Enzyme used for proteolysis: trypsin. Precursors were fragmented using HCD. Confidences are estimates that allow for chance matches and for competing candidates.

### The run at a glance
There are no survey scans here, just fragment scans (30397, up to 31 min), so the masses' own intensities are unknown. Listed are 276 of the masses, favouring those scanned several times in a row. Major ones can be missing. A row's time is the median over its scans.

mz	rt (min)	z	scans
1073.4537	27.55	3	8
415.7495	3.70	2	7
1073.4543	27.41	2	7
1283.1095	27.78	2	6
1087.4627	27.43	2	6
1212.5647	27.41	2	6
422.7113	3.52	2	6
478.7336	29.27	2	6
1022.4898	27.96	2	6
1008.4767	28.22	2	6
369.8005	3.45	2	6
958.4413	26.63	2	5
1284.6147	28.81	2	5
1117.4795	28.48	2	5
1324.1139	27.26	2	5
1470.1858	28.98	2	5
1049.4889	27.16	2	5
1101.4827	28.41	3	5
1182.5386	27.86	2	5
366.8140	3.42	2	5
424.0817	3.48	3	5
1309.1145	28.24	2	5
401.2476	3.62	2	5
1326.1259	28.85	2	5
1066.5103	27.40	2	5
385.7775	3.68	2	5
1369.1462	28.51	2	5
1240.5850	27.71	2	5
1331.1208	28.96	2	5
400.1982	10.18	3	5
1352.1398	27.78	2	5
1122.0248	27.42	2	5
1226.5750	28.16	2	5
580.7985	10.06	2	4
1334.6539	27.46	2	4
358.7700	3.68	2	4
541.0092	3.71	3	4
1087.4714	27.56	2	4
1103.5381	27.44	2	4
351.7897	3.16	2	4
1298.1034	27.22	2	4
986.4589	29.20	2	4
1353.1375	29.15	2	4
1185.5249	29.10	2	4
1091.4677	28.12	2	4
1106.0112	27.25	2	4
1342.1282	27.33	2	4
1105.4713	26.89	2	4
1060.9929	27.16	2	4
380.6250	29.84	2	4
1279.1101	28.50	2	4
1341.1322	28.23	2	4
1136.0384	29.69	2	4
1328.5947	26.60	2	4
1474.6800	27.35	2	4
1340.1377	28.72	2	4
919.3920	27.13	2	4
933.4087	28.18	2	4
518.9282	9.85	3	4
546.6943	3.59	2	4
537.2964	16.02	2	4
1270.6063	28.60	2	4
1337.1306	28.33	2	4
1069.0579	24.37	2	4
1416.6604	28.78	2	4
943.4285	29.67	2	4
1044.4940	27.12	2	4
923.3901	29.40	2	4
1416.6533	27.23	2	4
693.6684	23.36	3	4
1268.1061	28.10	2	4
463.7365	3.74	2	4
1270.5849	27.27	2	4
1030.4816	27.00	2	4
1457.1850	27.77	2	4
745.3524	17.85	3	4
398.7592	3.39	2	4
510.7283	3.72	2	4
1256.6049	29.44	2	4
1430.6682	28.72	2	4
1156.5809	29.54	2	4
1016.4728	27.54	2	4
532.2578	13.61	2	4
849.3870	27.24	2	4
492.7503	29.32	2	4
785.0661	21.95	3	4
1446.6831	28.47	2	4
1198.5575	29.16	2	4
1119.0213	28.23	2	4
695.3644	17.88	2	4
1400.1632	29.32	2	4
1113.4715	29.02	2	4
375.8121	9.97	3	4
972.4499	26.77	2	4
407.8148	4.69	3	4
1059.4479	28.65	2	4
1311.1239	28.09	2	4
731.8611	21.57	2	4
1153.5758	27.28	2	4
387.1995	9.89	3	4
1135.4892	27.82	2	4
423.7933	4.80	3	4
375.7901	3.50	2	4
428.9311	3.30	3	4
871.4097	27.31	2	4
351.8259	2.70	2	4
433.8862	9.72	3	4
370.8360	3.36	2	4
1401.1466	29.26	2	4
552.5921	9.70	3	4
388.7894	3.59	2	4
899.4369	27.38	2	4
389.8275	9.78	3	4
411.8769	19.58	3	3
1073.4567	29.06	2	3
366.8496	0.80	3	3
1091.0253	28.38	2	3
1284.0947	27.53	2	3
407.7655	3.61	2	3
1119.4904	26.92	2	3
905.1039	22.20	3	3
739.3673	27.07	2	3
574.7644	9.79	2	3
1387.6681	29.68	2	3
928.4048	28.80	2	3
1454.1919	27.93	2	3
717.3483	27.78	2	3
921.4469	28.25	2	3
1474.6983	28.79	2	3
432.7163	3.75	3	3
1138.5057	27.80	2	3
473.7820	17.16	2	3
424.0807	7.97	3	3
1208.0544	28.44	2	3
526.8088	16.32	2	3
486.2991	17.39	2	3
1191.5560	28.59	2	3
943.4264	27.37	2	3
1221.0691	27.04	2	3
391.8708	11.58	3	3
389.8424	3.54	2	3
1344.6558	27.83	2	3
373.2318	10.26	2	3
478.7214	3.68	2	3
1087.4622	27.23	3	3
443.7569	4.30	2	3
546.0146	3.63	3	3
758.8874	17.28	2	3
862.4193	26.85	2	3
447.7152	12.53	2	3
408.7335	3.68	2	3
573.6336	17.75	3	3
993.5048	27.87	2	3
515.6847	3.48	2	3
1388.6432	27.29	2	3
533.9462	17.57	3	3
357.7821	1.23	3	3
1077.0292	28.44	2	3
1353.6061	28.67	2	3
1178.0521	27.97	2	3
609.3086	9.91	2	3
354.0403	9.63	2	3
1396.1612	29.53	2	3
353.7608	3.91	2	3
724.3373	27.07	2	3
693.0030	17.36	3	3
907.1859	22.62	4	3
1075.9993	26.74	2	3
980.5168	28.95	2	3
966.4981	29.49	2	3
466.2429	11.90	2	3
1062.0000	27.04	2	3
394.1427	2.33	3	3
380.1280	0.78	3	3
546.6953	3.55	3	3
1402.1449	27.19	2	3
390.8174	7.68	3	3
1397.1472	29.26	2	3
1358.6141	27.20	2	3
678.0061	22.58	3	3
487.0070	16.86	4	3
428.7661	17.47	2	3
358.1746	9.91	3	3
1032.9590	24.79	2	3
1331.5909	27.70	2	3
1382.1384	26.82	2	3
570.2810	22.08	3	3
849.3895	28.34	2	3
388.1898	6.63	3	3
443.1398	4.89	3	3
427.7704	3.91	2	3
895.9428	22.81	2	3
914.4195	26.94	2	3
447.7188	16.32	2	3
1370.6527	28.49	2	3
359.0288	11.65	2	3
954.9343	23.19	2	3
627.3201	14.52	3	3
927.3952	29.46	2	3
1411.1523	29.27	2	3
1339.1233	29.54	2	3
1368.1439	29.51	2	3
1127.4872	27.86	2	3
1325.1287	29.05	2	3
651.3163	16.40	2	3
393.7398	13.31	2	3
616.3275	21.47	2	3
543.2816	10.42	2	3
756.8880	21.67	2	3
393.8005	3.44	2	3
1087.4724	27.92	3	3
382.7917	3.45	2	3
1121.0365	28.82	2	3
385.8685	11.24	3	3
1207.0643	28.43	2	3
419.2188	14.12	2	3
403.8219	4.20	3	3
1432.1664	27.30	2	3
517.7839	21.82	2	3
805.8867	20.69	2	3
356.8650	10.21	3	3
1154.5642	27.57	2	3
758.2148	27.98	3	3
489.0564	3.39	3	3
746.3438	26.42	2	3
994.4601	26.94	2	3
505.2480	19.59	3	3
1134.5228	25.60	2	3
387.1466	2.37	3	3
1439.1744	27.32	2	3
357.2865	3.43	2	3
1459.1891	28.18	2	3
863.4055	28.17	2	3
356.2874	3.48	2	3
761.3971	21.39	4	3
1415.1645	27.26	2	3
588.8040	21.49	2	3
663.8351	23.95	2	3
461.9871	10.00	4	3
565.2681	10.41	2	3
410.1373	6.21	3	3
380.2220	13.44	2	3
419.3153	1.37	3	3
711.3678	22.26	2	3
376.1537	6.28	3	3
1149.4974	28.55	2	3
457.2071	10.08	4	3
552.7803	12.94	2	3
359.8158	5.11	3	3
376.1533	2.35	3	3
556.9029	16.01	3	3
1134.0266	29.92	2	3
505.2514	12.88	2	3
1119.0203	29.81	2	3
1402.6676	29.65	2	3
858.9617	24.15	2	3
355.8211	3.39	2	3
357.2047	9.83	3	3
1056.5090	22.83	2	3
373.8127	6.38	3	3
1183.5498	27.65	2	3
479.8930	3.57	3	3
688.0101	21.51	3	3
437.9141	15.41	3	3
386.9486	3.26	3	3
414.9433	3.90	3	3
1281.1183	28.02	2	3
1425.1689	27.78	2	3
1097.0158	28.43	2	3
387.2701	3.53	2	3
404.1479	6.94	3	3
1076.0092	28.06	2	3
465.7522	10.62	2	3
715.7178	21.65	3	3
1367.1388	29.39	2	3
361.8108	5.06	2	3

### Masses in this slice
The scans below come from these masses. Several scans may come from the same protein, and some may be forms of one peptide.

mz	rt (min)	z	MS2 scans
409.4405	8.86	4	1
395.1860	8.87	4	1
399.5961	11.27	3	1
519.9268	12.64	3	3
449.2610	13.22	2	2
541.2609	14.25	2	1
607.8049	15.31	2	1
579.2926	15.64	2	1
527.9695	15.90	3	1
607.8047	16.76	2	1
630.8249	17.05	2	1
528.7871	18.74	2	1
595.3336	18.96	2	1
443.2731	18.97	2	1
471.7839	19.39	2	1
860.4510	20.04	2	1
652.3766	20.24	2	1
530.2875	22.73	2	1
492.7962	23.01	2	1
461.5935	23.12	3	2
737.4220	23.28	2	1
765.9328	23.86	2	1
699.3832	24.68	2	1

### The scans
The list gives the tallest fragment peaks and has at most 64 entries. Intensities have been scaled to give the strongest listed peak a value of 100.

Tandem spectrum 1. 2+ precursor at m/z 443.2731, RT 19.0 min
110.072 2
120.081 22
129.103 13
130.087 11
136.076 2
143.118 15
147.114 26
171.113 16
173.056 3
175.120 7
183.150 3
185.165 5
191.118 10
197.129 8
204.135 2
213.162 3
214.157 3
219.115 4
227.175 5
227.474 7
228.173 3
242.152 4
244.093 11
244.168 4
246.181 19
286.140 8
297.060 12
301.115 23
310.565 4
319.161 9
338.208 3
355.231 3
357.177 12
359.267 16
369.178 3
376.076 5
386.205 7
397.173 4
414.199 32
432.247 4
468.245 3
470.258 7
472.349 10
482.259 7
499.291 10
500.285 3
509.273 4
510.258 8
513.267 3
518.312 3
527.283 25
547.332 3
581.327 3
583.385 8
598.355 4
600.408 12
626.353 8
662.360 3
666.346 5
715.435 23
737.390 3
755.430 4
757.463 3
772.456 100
Annotated peaks: 147.114 is y1 | 246.181 is y2 | 359.267 is y3 | 472.349 is y4 | 600.408 is y5 | 715.435 is y6 | 772.456 is y7 | 171.113 is b2 | 286.140 is b3 | 414.199 is b4 | 527.283 is b5 | 129.103 is y1-H2O | 130.087 is y1-NH3 | 583.385 is y5-NH3 | 755.430 is y7-NH3 | 397.173 is b4-NH3 | 509.273 is b5-H2O | 510.258 is b5-NH3 | 143.118 is a2 | 386.205 is a4 | 499.291 is a5 | 173.056 is internal GD | 214.157 is internal QL-CO | 227.175 is internal LL | 242.152 is internal QL | 244.093 is internal DQ | 301.115 is internal GDQ | 355.231 is internal QLL | 357.177 is internal DQL | 470.258 is internal DQLL
Top hit: LGDQLLVK
Reliability: firm

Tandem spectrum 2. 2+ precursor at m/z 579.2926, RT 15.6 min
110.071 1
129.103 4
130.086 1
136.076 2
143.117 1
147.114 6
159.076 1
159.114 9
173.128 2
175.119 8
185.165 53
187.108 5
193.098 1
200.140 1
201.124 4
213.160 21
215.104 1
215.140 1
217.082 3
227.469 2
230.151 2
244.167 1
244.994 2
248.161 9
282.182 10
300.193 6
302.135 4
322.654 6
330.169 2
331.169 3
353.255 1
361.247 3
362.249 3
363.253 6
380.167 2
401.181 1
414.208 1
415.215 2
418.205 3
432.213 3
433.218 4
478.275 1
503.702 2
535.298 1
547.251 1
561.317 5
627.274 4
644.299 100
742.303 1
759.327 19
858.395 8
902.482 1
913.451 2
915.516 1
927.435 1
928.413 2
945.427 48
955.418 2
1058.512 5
Annotated peaks: 175.119 is y1 | 418.205 is y3 | 547.251 is y4 | 644.299 is y5 | 322.654 is y5^2 | 759.327 is y6 | 380.167 is y6^2 | 858.395 is y7 | 945.427 is y8 | 1058.512 is y9 | 213.160 is b2 | 300.193 is b3 | 401.181 is y3-NH3 | 627.274 is y5-NH3 | 742.303 is y6-NH3 | 282.182 is b3-H2O | 185.165 is a2 | 159.114 is internal SV-CO | 173.128 is internal LS-CO | 187.108 is internal SV | 201.124 is internal LS | 215.104 is internal VD | 302.135 is internal SVD
Top hit: VLSVDPENER
Reliability: firm

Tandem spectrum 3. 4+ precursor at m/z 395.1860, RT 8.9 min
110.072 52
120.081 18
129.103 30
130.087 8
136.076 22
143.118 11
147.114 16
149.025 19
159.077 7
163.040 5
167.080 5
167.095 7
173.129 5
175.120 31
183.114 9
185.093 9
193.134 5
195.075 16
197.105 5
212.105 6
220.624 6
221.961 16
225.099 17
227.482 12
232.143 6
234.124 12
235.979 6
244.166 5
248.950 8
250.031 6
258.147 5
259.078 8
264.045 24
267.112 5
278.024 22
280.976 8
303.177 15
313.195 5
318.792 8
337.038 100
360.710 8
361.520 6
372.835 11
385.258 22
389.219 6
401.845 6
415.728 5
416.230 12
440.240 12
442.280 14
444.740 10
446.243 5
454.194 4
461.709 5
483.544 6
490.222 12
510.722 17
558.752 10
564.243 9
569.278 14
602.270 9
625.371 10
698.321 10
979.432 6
Annotated peaks: 175.120 is y1 | 232.143 is y2 | 303.177 is y3 | 440.240 is y4 | 220.624 is y4^2 | 569.278 is y5 | 698.321 is y6 | 461.709 is y8^2 | 979.432 is y9 | 490.222 is y9^2 | 558.752 is y10^2 | 372.835 is y10^3 | 602.270 is y11^2 | 401.845 is y11^3 | 212.105 is y4-NH3^2 | 110.072 is H immonium | 120.081 is F immonium
Top hit: LNFSHGSHEEHAGR
Reliability: firm

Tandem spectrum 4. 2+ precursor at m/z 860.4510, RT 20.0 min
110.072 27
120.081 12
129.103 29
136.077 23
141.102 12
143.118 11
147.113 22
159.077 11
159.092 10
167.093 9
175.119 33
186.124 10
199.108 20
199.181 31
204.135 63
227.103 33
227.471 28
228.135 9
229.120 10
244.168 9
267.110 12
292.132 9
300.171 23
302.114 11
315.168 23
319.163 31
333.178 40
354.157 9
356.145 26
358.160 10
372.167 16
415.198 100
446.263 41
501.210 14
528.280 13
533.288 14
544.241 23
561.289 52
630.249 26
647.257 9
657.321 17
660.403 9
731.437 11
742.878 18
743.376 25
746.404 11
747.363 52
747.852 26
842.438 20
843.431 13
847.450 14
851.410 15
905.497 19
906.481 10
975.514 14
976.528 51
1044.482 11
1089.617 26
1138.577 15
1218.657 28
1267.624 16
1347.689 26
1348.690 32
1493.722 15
Annotated peaks: 147.113 is y1 | 204.135 is y2 | 319.163 is y3 | 533.288 is y5 | 746.404 is y7 | 847.450 is y8 | 975.514 is y9 | 1138.577 is y10 | 1267.624 is y11 | 1493.722 is y13 | 747.363 is y13^2 | 129.103 is y1-H2O | 186.124 is y2-H2O | 199.181 is a2 | 315.168 is internal TNV | 356.145 is internal PEE | 136.077 is Y immonium
Top hit: LIPEEYQTNVTIN[+0.9840]GK
Reliability: good

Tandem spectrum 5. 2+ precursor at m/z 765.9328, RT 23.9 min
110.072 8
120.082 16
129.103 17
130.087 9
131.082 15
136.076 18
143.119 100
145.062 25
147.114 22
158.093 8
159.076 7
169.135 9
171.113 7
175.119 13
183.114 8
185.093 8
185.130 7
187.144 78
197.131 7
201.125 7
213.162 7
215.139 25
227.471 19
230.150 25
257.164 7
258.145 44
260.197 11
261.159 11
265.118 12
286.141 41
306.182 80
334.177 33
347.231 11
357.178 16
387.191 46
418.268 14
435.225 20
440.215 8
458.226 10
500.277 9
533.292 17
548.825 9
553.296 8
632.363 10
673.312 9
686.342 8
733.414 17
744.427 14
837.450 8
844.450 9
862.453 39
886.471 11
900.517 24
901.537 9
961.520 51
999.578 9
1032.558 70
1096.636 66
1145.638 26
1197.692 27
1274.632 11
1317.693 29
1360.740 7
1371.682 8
Annotated peaks: 147.114 is y1 | 260.197 is y2 | 744.427 is y6 | 900.517 is y8 | 999.578 is y9 | 1096.636 is y10 | 548.825 is y10^2 | 1197.692 is y11 | 1360.740 is y12 | 171.113 is b1 | 334.177 is b2 | 435.225 is b3 | 129.103 is y1-H2O | 130.087 is y1-NH3 | 143.119 is a1 | 306.182 is a2 | 136.076 is Y immonium
Top hit: [+57.0215]-IYTPVGVNQLEIK
Reliability: good

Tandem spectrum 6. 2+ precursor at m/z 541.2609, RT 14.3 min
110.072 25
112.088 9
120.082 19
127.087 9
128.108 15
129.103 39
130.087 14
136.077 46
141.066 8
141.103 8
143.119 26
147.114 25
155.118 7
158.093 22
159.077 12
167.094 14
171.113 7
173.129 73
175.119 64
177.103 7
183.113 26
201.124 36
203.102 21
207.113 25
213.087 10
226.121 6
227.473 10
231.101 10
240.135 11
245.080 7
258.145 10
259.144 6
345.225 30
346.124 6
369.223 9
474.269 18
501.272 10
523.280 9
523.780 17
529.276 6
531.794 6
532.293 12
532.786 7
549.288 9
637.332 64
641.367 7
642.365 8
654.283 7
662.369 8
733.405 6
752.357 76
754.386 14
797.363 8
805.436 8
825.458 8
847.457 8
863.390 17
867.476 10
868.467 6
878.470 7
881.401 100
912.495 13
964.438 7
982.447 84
Annotated peaks: 175.119 is y1 | 345.225 is y3 | 474.269 is y4 | 637.332 is y5 | 752.357 is y6 | 881.401 is y7 | 982.447 is y8 | 201.124 is b2 | 158.093 is y1-NH3 | 863.390 is y7-H2O | 964.438 is y8-H2O | 183.113 is b2-H2O | 173.129 is a2 | 143.119 is internal GI-CO | 171.113 is internal GI | 346.124 is internal TED | 112.088 is R-NH3 immonium | 136.077 is Y immonium
Top hit: VTEDYEGIR
Reliability: firm

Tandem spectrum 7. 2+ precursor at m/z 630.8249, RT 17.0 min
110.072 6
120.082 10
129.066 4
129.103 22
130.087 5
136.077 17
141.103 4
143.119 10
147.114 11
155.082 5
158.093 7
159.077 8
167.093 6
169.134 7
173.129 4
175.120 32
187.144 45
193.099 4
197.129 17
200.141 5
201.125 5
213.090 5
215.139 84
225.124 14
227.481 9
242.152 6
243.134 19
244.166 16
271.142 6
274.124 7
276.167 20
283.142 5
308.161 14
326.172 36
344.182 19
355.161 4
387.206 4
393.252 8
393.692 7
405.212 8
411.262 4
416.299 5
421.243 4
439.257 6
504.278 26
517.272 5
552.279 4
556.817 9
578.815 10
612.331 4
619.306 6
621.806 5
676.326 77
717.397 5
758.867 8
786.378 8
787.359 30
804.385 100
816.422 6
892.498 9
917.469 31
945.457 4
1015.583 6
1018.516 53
Annotated peaks: 175.120 is y1 | 276.167 is y2 | 405.212 is y3 | 504.278 is y4 | 619.306 is y5 | 676.326 is y6 | 804.385 is y7 | 917.469 is y8 | 1018.516 is y9 | 243.134 is b2 | 344.182 is b3 | 158.093 is y1-NH3 | 786.378 is y7-H2O | 787.359 is y7-NH3 | 393.692 is y7-H2O^2 | 225.124 is b2-H2O | 326.172 is b3-H2O | 439.257 is b4-H2O | 215.139 is a2 | 242.152 is internal IQ
Top hit: EITIQGDVETR
Reliability: firm

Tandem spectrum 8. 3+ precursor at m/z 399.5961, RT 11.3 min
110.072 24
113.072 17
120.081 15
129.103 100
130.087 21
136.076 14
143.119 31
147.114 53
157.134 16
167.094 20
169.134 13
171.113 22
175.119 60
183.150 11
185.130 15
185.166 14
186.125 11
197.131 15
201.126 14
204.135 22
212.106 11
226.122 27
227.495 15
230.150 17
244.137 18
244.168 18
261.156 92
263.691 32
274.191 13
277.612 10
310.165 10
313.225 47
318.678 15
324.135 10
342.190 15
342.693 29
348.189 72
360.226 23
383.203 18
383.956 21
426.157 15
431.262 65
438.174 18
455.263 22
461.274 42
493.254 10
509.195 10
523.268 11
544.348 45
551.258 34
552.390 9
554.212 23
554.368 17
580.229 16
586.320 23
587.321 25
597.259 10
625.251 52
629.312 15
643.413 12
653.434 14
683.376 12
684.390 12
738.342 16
Annotated peaks: 147.114 is y1 | 261.156 is y2 | 360.226 is y3 | 431.262 is y4 | 544.348 is y5 | 643.413 is y6 | 230.150 is b2 | 554.368 is b5 | 653.434 is b6 | 129.103 is y1-H2O | 130.087 is y1-NH3 | 171.113 is b3-NH3^2
Top hit: TKKPVVLAVNK
Reliability: firm

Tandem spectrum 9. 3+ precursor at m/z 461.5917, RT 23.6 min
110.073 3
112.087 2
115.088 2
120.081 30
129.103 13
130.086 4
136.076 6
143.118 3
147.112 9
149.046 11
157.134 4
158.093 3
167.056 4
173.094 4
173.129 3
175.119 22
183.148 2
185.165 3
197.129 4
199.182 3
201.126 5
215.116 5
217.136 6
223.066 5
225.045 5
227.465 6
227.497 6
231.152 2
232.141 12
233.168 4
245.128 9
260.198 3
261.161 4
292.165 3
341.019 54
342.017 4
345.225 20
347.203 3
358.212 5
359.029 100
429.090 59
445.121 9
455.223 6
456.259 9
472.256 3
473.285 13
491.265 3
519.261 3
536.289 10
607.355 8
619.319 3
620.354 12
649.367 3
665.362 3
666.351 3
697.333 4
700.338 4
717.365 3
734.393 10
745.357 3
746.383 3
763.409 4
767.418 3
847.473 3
Annotated peaks: 175.119 is y1 | 232.141 is y2 | 345.225 is y3 | 473.285 is y4 | 620.354 is y5 | 734.393 is y6 | 847.473 is y7 | 292.165 is b2 | 536.289 is b4 | 649.367 is b5 | 763.409 is b6 | 158.093 is y1-NH3 | 215.116 is y2-NH3 | 456.259 is y4-NH3 | 717.365 is y6-NH3 | 619.319 is y10-NH3^2 | 519.261 is b4-NH3 | 746.383 is b6-NH3 | 358.212 is internal PFI | 472.256 is internal PFIN | 112.087 is R-NH3 immonium | 120.081 is F immonium | 136.076 is Y immonium
Top hit: KYPFINFQIGR
Reliability: firm

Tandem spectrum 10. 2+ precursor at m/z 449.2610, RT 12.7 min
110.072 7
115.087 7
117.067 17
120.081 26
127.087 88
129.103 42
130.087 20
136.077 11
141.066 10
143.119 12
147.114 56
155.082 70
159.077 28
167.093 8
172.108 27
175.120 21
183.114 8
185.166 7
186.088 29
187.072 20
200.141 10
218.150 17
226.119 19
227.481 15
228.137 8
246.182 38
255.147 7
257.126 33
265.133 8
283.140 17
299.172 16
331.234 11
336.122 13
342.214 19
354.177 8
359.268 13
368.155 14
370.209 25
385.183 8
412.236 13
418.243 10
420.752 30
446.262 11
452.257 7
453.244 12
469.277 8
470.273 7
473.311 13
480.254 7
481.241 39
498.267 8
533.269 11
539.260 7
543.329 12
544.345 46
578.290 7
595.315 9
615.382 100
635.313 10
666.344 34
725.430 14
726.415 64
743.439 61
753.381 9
Annotated peaks: 147.114 is y1 | 246.182 is y2 | 359.268 is y3 | 473.311 is y4 | 544.345 is y5 | 615.382 is y6 | 743.439 is y7 | 420.752 is y8^2 | 155.082 is b2 | 283.140 is b3 | 354.177 is b4 | 539.260 is b6 | 129.103 is y1-H2O | 130.087 is y1-NH3 | 726.415 is y7-NH3 | 412.236 is y8-NH3^2 | 265.133 is b3-H2O | 635.313 is b7-NH3 | 127.087 is a2 | 255.147 is a3 | 186.088 is internal AN | 226.119 is internal PQ | 257.126 is internal AAN | 299.172 is internal ANI | 370.209 is internal AANI | 385.183 is internal QAAN
Top hit: GPQAANIVK
Reliability: firm

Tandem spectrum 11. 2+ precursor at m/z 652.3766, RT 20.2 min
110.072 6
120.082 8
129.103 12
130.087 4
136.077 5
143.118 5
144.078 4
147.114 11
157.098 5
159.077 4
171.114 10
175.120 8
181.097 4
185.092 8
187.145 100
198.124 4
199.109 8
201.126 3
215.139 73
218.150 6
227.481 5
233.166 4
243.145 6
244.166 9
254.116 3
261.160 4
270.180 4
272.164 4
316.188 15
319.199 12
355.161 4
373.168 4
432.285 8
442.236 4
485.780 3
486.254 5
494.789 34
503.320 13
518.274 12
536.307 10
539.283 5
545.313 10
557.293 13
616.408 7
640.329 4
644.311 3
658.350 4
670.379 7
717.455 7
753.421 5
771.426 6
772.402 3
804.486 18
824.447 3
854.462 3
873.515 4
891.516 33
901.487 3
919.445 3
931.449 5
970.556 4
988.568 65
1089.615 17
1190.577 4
Annotated peaks: 147.114 is y1 | 218.150 is y2 | 319.199 is y3 | 432.285 is y4 | 503.320 is y5 | 616.408 is y6 | 717.455 is y7 | 804.486 is y8 | 891.516 is y9 | 988.568 is y10 | 494.789 is y10^2 | 1089.615 is y11 | 545.313 is y11^2 | 215.139 is b2 | 316.188 is b3 | 129.103 is y1-H2O | 130.087 is y1-NH3 | 201.126 is y2-NH3 | 873.515 is y9-H2O | 970.556 is y10-H2O | 485.780 is y10-H2O^2 | 536.307 is y11-H2O^2 | 854.462 is b9-H2O | 187.145 is a2 | 157.098 is internal PS-CO | 171.114 is internal TP-CO | 181.097 is internal TP-H2O | 185.092 is internal PS | 199.109 is internal TP | 486.254 is internal PSSTL | 557.293 is internal PSSTLA
Top hit: TLTPSSTLAITAK
Reliability: firm

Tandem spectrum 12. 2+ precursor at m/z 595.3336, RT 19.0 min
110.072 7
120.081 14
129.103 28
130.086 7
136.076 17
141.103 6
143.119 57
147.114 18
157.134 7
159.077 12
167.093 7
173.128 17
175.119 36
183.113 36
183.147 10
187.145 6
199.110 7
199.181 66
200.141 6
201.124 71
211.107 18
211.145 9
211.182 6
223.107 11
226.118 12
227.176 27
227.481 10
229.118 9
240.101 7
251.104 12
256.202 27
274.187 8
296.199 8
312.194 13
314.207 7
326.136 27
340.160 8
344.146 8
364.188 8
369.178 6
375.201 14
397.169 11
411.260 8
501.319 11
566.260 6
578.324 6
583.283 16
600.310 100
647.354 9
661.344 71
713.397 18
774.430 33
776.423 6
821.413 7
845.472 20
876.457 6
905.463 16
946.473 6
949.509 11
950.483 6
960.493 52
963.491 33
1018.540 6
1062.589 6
Annotated peaks: 147.114 is y1 | 375.201 is y3 | 600.310 is y5 | 713.397 is y6 | 876.457 is y7 | 963.491 is y8 | 227.176 is b2 | 314.207 is b3 | 129.103 is y1-H2O | 130.086 is y1-NH3 | 583.283 is y5-NH3 | 946.473 is y8-NH3 | 296.199 is b3-H2O | 199.181 is a2 | 340.160 is internal PQN | 364.188 is internal LSY | 136.076 is Y immonium
Top hit: LLSYLPQNNK
Reliability: firm
Likely co-fragmented peptide: EVDAIC[+57.0215]QVVR/2 at m/z 594.81, with 175.119 is y1 | 229.118 is b2 | 274.187 is y2 | 344.146 is b3 | 661.344 is y5 | 774.430 is y6 | 845.472 is y7 | 960.493 is y8

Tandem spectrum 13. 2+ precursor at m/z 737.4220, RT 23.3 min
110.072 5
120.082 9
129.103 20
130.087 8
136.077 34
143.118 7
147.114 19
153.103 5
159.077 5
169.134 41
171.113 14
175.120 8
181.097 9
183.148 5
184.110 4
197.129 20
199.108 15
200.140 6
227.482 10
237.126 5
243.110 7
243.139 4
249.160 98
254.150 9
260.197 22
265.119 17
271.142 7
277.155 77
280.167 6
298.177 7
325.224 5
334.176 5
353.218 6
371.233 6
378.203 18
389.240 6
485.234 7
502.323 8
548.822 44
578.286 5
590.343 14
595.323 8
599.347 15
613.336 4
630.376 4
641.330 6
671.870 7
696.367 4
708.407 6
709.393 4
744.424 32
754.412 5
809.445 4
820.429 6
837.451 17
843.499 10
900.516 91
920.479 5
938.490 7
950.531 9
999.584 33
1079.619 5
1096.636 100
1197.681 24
Relative to scan 5, the neutral mass is about 57.02 Da lighter. The peaks in common include that scan's y1, y2, y6, y8, y9, y10, y10^2 and y11. Moved by the same mass: that scan's b2 to 277.155, b3 to 378.203.
Annotated peaks: 147.114 is y1 | 260.197 is y2 | 389.240 is y3 | 502.323 is y4 | 744.424 is y6 | 843.499 is y7 | 900.516 is y8 | 999.584 is y9 | 1096.636 is y10 | 548.822 is y10^2 | 1197.681 is y11 | 599.347 is y11^2 | 277.155 is b2 | 378.203 is b3 | 129.103 is y1-H2O | 130.087 is y1-NH3 | 371.233 is y3-H2O | 1079.619 is y10-NH3 | 590.343 is y11-H2O^2 | 671.870 is y12-H2O^2 | 613.336 is b6-H2O | 249.160 is a2 | 169.134 is internal PV-CO | 171.113 is internal TP-CO | 181.097 is internal TP-H2O | 197.129 is internal PV | 199.108 is internal TP | 243.110 is internal NQ | 254.150 is internal PVG | 265.119 is internal YT | 271.142 is internal GVN | 280.167 is internal TPV-H2O | 298.177 is internal TPV | 353.218 is internal PVGV | 485.234 is internal NQLE | 595.323 is internal PVGVNQ | 136.077 is Y immonium
Top hit: IYTPVGVNQLEIK
Reliability: firm

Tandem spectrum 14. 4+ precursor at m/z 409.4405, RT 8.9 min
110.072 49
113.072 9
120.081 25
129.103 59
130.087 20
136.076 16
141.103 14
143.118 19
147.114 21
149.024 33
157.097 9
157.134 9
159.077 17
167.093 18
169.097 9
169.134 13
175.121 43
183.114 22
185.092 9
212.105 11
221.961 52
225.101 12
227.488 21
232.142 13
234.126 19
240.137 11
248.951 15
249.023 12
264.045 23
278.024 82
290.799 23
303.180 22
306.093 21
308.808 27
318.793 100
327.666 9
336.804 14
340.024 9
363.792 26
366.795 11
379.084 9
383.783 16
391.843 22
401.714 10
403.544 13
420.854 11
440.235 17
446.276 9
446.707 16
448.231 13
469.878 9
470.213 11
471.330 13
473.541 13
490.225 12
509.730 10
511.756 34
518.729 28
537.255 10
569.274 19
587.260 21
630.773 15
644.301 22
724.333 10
Annotated peaks: 175.121 is y1 | 232.142 is y2 | 303.180 is y3 | 440.235 is y4 | 569.274 is y5 | 446.707 is y7^2 | 490.225 is y8^2 | 518.729 is y9^2 | 587.260 is y10^2 | 391.843 is y10^3 | 630.773 is y11^2 | 420.854 is y11^3 | 469.878 is y12^3 | 212.105 is y4-NH3^2 | 509.730 is y9-H2O^2 | 110.072 is H immonium | 120.081 is F immonium | 470.213 is y12^3+i
Top hit: LNFSHGSH[+57.0215]EEHAGR
Reliability: tentative
Other possibilities: LNFSHGSHE[+57.0215]EHAGR [speculative]; LNFSHGSHEE[+57.0215]HAGR [speculative]
Localization is not certain.

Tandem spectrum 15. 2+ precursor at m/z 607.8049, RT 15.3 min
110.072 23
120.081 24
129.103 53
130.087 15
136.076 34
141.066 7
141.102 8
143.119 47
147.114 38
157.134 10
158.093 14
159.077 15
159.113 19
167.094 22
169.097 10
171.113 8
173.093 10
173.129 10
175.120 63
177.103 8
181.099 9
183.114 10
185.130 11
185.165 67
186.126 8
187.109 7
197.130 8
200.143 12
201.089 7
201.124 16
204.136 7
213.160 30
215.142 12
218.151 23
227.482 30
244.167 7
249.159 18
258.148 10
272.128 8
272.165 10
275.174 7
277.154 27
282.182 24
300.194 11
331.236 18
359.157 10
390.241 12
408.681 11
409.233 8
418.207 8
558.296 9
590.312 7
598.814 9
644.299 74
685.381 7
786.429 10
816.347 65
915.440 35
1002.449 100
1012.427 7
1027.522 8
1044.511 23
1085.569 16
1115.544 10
Relative to scan 2, the neutral mass is about 57.02 Da heavier. The peaks in common include that scan's b2, b3, y1, y3 and y5. Shifted by that mass, divided by the ion's charge: scan 2's y6 to 816.347, y6^2 to 408.681, y8 to 1002.449, y9 to 1115.544.
Annotated peaks: 175.120 is y1 | 418.207 is y3 | 644.299 is y5 | 816.347 is y6 | 408.681 is y6^2 | 1002.449 is y8 | 1115.544 is y9 | 213.160 is b2 | 300.194 is b3 | 158.093 is y1-NH3 | 282.182 is b3-H2O | 185.165 is a2 | 359.157 is internal SVD[+57.0215]
Top hit: VLSVD[+57.0215]PENER
Reliability: good

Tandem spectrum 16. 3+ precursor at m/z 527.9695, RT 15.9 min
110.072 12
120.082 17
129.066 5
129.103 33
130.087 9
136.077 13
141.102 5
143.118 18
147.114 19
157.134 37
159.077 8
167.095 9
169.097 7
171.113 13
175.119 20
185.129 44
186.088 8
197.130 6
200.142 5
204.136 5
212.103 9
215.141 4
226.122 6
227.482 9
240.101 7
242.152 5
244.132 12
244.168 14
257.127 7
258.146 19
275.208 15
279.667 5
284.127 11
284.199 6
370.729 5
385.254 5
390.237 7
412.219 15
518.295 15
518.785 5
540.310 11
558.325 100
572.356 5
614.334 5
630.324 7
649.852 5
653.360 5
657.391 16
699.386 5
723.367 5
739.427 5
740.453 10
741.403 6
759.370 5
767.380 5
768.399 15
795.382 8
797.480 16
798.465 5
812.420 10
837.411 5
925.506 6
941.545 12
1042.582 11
Annotated peaks: 147.114 is y1 | 275.208 is y2 | 390.237 is y3 | 558.325 is y5 | 279.667 is y5^2 | 657.391 is y6 | 941.545 is y9 | 1042.582 is y10 | 614.334 is y12^2 | 649.852 is y13^2 | 699.386 is y14^2 | 185.129 is b2 | 284.199 is b3 | 540.310 is b6 | 812.420 is b9 | 925.506 is b10 | 129.103 is y1-H2O | 130.087 is y1-NH3 | 157.134 is a2 | 129.066 is internal AG | 141.102 is internal PA-CO | 143.118 is internal AV-CO | 159.077 is internal TG | 169.097 is internal PA | 171.113 is internal AV | 186.088 is internal GQ | 197.130 is internal VP | 242.152 is internal AVA | 412.219 is internal PADK
Top hit: IAVAGQTGNLVPADKK
Reliability: firm

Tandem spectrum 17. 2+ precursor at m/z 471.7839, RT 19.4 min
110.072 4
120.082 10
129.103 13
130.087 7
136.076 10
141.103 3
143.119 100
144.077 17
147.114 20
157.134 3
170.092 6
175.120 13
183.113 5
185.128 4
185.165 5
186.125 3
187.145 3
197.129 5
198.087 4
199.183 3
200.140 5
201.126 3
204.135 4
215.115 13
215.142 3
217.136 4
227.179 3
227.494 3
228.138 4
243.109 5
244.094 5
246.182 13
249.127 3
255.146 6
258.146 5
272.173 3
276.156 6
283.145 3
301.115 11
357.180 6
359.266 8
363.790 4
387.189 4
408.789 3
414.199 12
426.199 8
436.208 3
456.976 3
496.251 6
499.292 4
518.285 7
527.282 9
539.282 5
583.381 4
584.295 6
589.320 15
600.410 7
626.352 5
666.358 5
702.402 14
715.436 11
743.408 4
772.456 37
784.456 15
Against scan 1, the neutral mass is about 57.02 Da heavier. Shared peaks include scan 1's y1, y2, y3, y5, y6 and y7. Shifted by that mass: that scan's b2 to 228.138.
Annotated peaks: 147.114 is y1 | 246.182 is y2 | 359.266 is y3 | 600.410 is y5 | 715.436 is y6 | 772.456 is y7 | 228.138 is b2 | 129.103 is y1-H2O | 130.087 is y1-NH3 | 583.381 is y5-NH3 | 143.119 is a1 | 200.140 is a2 | 244.094 is internal DQ | 301.115 is internal GDQ | 357.180 is internal DQL | 414.199 is internal GDQL
Top hit: [+57.0215]-LGDQLLVK
Reliability: good

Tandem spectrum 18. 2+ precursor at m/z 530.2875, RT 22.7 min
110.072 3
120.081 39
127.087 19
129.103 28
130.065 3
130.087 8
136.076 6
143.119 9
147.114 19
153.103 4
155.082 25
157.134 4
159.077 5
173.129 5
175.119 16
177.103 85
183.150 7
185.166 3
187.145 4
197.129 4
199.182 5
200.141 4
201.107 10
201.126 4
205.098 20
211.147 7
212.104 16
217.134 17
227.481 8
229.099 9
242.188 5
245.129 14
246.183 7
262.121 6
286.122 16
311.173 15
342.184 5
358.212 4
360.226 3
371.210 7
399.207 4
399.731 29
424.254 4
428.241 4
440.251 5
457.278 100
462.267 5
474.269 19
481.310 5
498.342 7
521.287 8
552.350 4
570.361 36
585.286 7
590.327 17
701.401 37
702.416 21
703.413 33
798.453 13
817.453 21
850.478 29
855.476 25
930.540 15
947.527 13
Annotated peaks: 147.114 is y1 | 246.183 is y2 | 360.226 is y3 | 457.278 is y4 | 570.361 is y5 | 701.401 is y6 | 798.453 is y7 | 399.731 is y7^2 | 855.476 is y8 | 428.241 is y8^2 | 205.098 is b2 | 262.121 is b3 | 129.103 is y1-H2O | 130.087 is y1-NH3 | 440.251 is y4-NH3 | 585.286 is b6-H2O | 177.103 is a2 | 521.287 is prec-H2O^2 | 127.087 is internal GP-CO | 155.082 is internal GP | 183.150 is internal LP-CO | 201.107 is internal PM-CO | 211.147 is internal LP | 212.104 is internal PN | 229.099 is internal PM | 286.122 is internal GPM | 311.173 is internal PNV | 342.184 is internal PML | 399.207 is internal GPML | 424.254 is internal LPNV | 120.081 is F immonium
Top hit: GFGPMLPNVK
Reliability: firm

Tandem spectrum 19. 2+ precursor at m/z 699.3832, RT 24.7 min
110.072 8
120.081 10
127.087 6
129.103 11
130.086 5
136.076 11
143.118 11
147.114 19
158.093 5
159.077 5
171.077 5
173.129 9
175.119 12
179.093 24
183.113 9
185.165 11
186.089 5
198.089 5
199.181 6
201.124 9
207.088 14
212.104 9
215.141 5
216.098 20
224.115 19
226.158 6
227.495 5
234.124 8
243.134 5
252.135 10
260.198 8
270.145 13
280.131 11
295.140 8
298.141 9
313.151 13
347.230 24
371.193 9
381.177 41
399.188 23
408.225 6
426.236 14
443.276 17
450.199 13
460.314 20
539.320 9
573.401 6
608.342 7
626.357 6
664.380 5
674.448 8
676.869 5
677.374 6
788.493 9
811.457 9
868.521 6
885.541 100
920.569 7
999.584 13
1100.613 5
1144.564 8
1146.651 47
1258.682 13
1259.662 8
Annotated peaks: 147.114 is y1 | 260.198 is y2 | 347.230 is y3 | 460.314 is y4 | 573.401 is y5 | 674.448 is y6 | 788.493 is y7 | 885.541 is y8 | 443.276 is y8^2 | 999.584 is y9 | 298.141 is b3 | 399.188 is b4 | 129.103 is y1-H2O | 130.086 is y1-NH3 | 868.521 is y8-NH3 | 280.131 is b3-H2O | 381.177 is b4-H2O | 171.077 is a2 | 270.145 is a3 | 371.193 is a4 | 173.129 is internal VT-CO | 183.113 is internal VT-H2O | 198.089 is internal TN-H2O | 201.124 is internal VT | 212.104 is internal NP | 215.141 is internal TI | 216.098 is internal TN | 295.140 is internal TNP-H2O | 313.151 is internal TNP | 426.236 is internal PNTI | 539.320 is internal PNTII | 626.357 is internal PNTIIS
Top hit: [-17.0265]-QSVTNPNTIISIK
Reliability: firm

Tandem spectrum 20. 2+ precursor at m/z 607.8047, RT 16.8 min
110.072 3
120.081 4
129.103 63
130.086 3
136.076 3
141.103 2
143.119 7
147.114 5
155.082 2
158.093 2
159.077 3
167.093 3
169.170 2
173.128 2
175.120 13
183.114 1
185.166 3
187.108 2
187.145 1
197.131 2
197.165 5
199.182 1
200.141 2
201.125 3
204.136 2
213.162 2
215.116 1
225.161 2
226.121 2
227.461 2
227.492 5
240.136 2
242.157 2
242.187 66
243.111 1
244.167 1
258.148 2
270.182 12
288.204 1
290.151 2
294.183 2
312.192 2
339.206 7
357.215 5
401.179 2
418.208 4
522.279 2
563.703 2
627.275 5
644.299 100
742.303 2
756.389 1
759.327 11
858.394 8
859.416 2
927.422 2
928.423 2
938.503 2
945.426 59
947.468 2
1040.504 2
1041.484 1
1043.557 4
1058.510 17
Same precursor as scan 15. A modification may sit on another residue here, which would move the fragments between the two sites. Recurring here: that scan's y1, y3 and y5.
Annotated peaks: 175.120 is y1 | 418.208 is y3 | 644.299 is y5 | 759.327 is y6 | 858.394 is y7 | 945.426 is y8 | 1058.510 is y9 | 270.182 is b2 | 357.215 is b3 | 1040.504 is b9 | 158.093 is y1-NH3 | 401.179 is y3-NH3 | 627.275 is y5-NH3 | 742.303 is y6-NH3 | 927.422 is y8-H2O | 1041.484 is y9-NH3 | 339.206 is b3-H2O | 129.103 is a1 | 242.187 is a2 | 173.128 is internal LS-CO | 183.114 is internal LS-H2O | 187.108 is internal SV | 201.125 is internal LS
Top hit: [+57.0215]-VLSVDPENER
Reliability: good

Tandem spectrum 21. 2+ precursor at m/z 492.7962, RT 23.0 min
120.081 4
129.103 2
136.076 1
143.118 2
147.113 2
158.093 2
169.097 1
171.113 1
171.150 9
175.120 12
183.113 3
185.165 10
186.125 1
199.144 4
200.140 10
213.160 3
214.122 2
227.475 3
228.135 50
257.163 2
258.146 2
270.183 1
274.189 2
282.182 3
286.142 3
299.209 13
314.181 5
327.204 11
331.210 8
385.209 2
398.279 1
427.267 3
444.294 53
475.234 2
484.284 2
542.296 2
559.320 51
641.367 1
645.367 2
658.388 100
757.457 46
Annotated peaks: 175.120 is y1 | 274.189 is y2 | 331.210 is y3 | 444.294 is y4 | 559.320 is y5 | 658.388 is y6 | 757.457 is y7 | 228.135 is b3 | 327.204 is b4 | 158.093 is y1-NH3 | 257.163 is y2-NH3 | 314.181 is y3-NH3 | 427.267 is y4-NH3 | 542.296 is y5-NH3 | 641.367 is y6-NH3 | 200.140 is a3 | 299.209 is a4 | 484.284 is prec-NH3^2 | 143.118 is internal GL-CO | 171.113 is internal GL | 171.150 is internal VV-CO | 185.165 is internal LV-CO | 199.144 is internal VV | 213.160 is internal LV | 270.183 is internal GLV | 286.142 is internal DLG | 385.209 is internal VDLG
Top hit: GGLVVDLGVR
Reliability: firm

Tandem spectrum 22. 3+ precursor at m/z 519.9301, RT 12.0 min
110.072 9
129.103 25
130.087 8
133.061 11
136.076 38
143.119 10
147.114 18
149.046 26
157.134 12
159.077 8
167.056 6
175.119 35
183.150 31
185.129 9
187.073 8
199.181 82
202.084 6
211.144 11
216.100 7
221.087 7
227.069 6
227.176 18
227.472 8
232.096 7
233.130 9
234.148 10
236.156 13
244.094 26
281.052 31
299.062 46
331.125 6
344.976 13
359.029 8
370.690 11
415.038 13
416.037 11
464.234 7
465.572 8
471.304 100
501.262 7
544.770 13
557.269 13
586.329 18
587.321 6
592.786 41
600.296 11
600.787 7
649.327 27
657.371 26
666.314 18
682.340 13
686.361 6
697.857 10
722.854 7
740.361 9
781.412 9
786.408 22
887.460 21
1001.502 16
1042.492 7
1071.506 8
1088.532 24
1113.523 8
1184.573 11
Annotated peaks: 175.119 is y1 | 471.304 is y4 | 236.156 is y4^2 | 586.329 is y5 | 657.371 is y6 | 786.408 is y7 | 887.460 is y8 | 1001.502 is y9 | 1088.532 is y10 | 544.770 is y10^2 | 666.314 is y12^2 | 722.854 is y13^2 | 227.176 is b2 | 1071.506 is y10-NH3 | 199.181 is a2 | 159.077 is internal AD-CO | 187.073 is internal AD | 202.084 is internal SN | 216.100 is internal QS | 244.094 is internal DQ | 331.125 is internal DQS
Top hit: LLDQSNTEADPAKR
Reliability: good

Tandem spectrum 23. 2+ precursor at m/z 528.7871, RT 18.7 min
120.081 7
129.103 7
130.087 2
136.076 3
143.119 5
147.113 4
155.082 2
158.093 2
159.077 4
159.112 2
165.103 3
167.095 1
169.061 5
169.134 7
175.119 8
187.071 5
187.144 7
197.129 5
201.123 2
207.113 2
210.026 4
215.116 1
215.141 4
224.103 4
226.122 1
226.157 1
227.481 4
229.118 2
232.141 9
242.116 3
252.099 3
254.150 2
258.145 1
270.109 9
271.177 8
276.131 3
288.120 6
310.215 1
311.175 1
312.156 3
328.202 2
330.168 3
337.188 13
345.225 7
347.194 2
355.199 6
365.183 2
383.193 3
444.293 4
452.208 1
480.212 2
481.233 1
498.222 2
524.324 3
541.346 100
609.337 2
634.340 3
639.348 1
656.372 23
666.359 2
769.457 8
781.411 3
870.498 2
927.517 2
Annotated peaks: 175.119 is y1 | 232.141 is y2 | 345.225 is y3 | 444.293 is y4 | 541.346 is y5 | 271.177 is y5^2 | 656.372 is y6 | 769.457 is y7 | 870.498 is y8 | 927.517 is y9 | 187.071 is b2 | 288.120 is b3 | 158.093 is y1-NH3 | 215.116 is y2-NH3 | 328.202 is y3-NH3 | 524.324 is y5-NH3 | 639.348 is y6-NH3 | 169.061 is b2-H2O | 270.109 is b3-H2O | 383.193 is b4-H2O | 498.222 is b5-H2O | 159.077 is a2 | 169.134 is internal PV-CO | 197.129 is internal PV | 201.123 is internal LD-CO | 229.118 is internal LD | 310.215 is internal PVI | 312.156 is internal DPV | 330.168 is internal TLD
Top hit: EGTLDPVIGR
Reliability: firm

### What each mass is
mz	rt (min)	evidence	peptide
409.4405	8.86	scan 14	LNFSHGSH[+57.0215]EEHAGR (only a guess)
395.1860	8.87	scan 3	LNFSHGSHEEHAGR
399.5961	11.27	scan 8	TKKPVVLAVNK
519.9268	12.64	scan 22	LLDQSNTEADPAKR
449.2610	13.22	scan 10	GPQAANIVK
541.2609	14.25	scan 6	VTEDYEGIR
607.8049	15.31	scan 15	VLSVD[+57.0215]PENER
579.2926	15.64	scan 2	VLSVDPENER
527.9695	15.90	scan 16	IAVAGQTGNLVPADKK
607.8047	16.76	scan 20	[+57.0215]-VLSVDPENER
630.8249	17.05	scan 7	EITIQGDVETR
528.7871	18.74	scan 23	EGTLDPVIGR
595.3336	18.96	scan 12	LLSYLPQNNK
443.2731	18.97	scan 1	LGDQLLVK
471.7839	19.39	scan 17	[+57.0215]-LGDQLLVK
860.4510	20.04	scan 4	LIPEEYQTNVTIN[+0.9840]GK
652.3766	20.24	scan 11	TLTPSSTLAITAK
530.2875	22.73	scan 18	GFGPMLPNVK
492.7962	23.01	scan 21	GGLVVDLGVR
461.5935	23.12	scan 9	KYPFINFQIGR
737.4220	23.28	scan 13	IYTPVGVNQLEIK
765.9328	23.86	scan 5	[+57.0215]-IYTPVGVNQLEIK
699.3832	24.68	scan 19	[-17.0265]-QSVTNPNTIISIK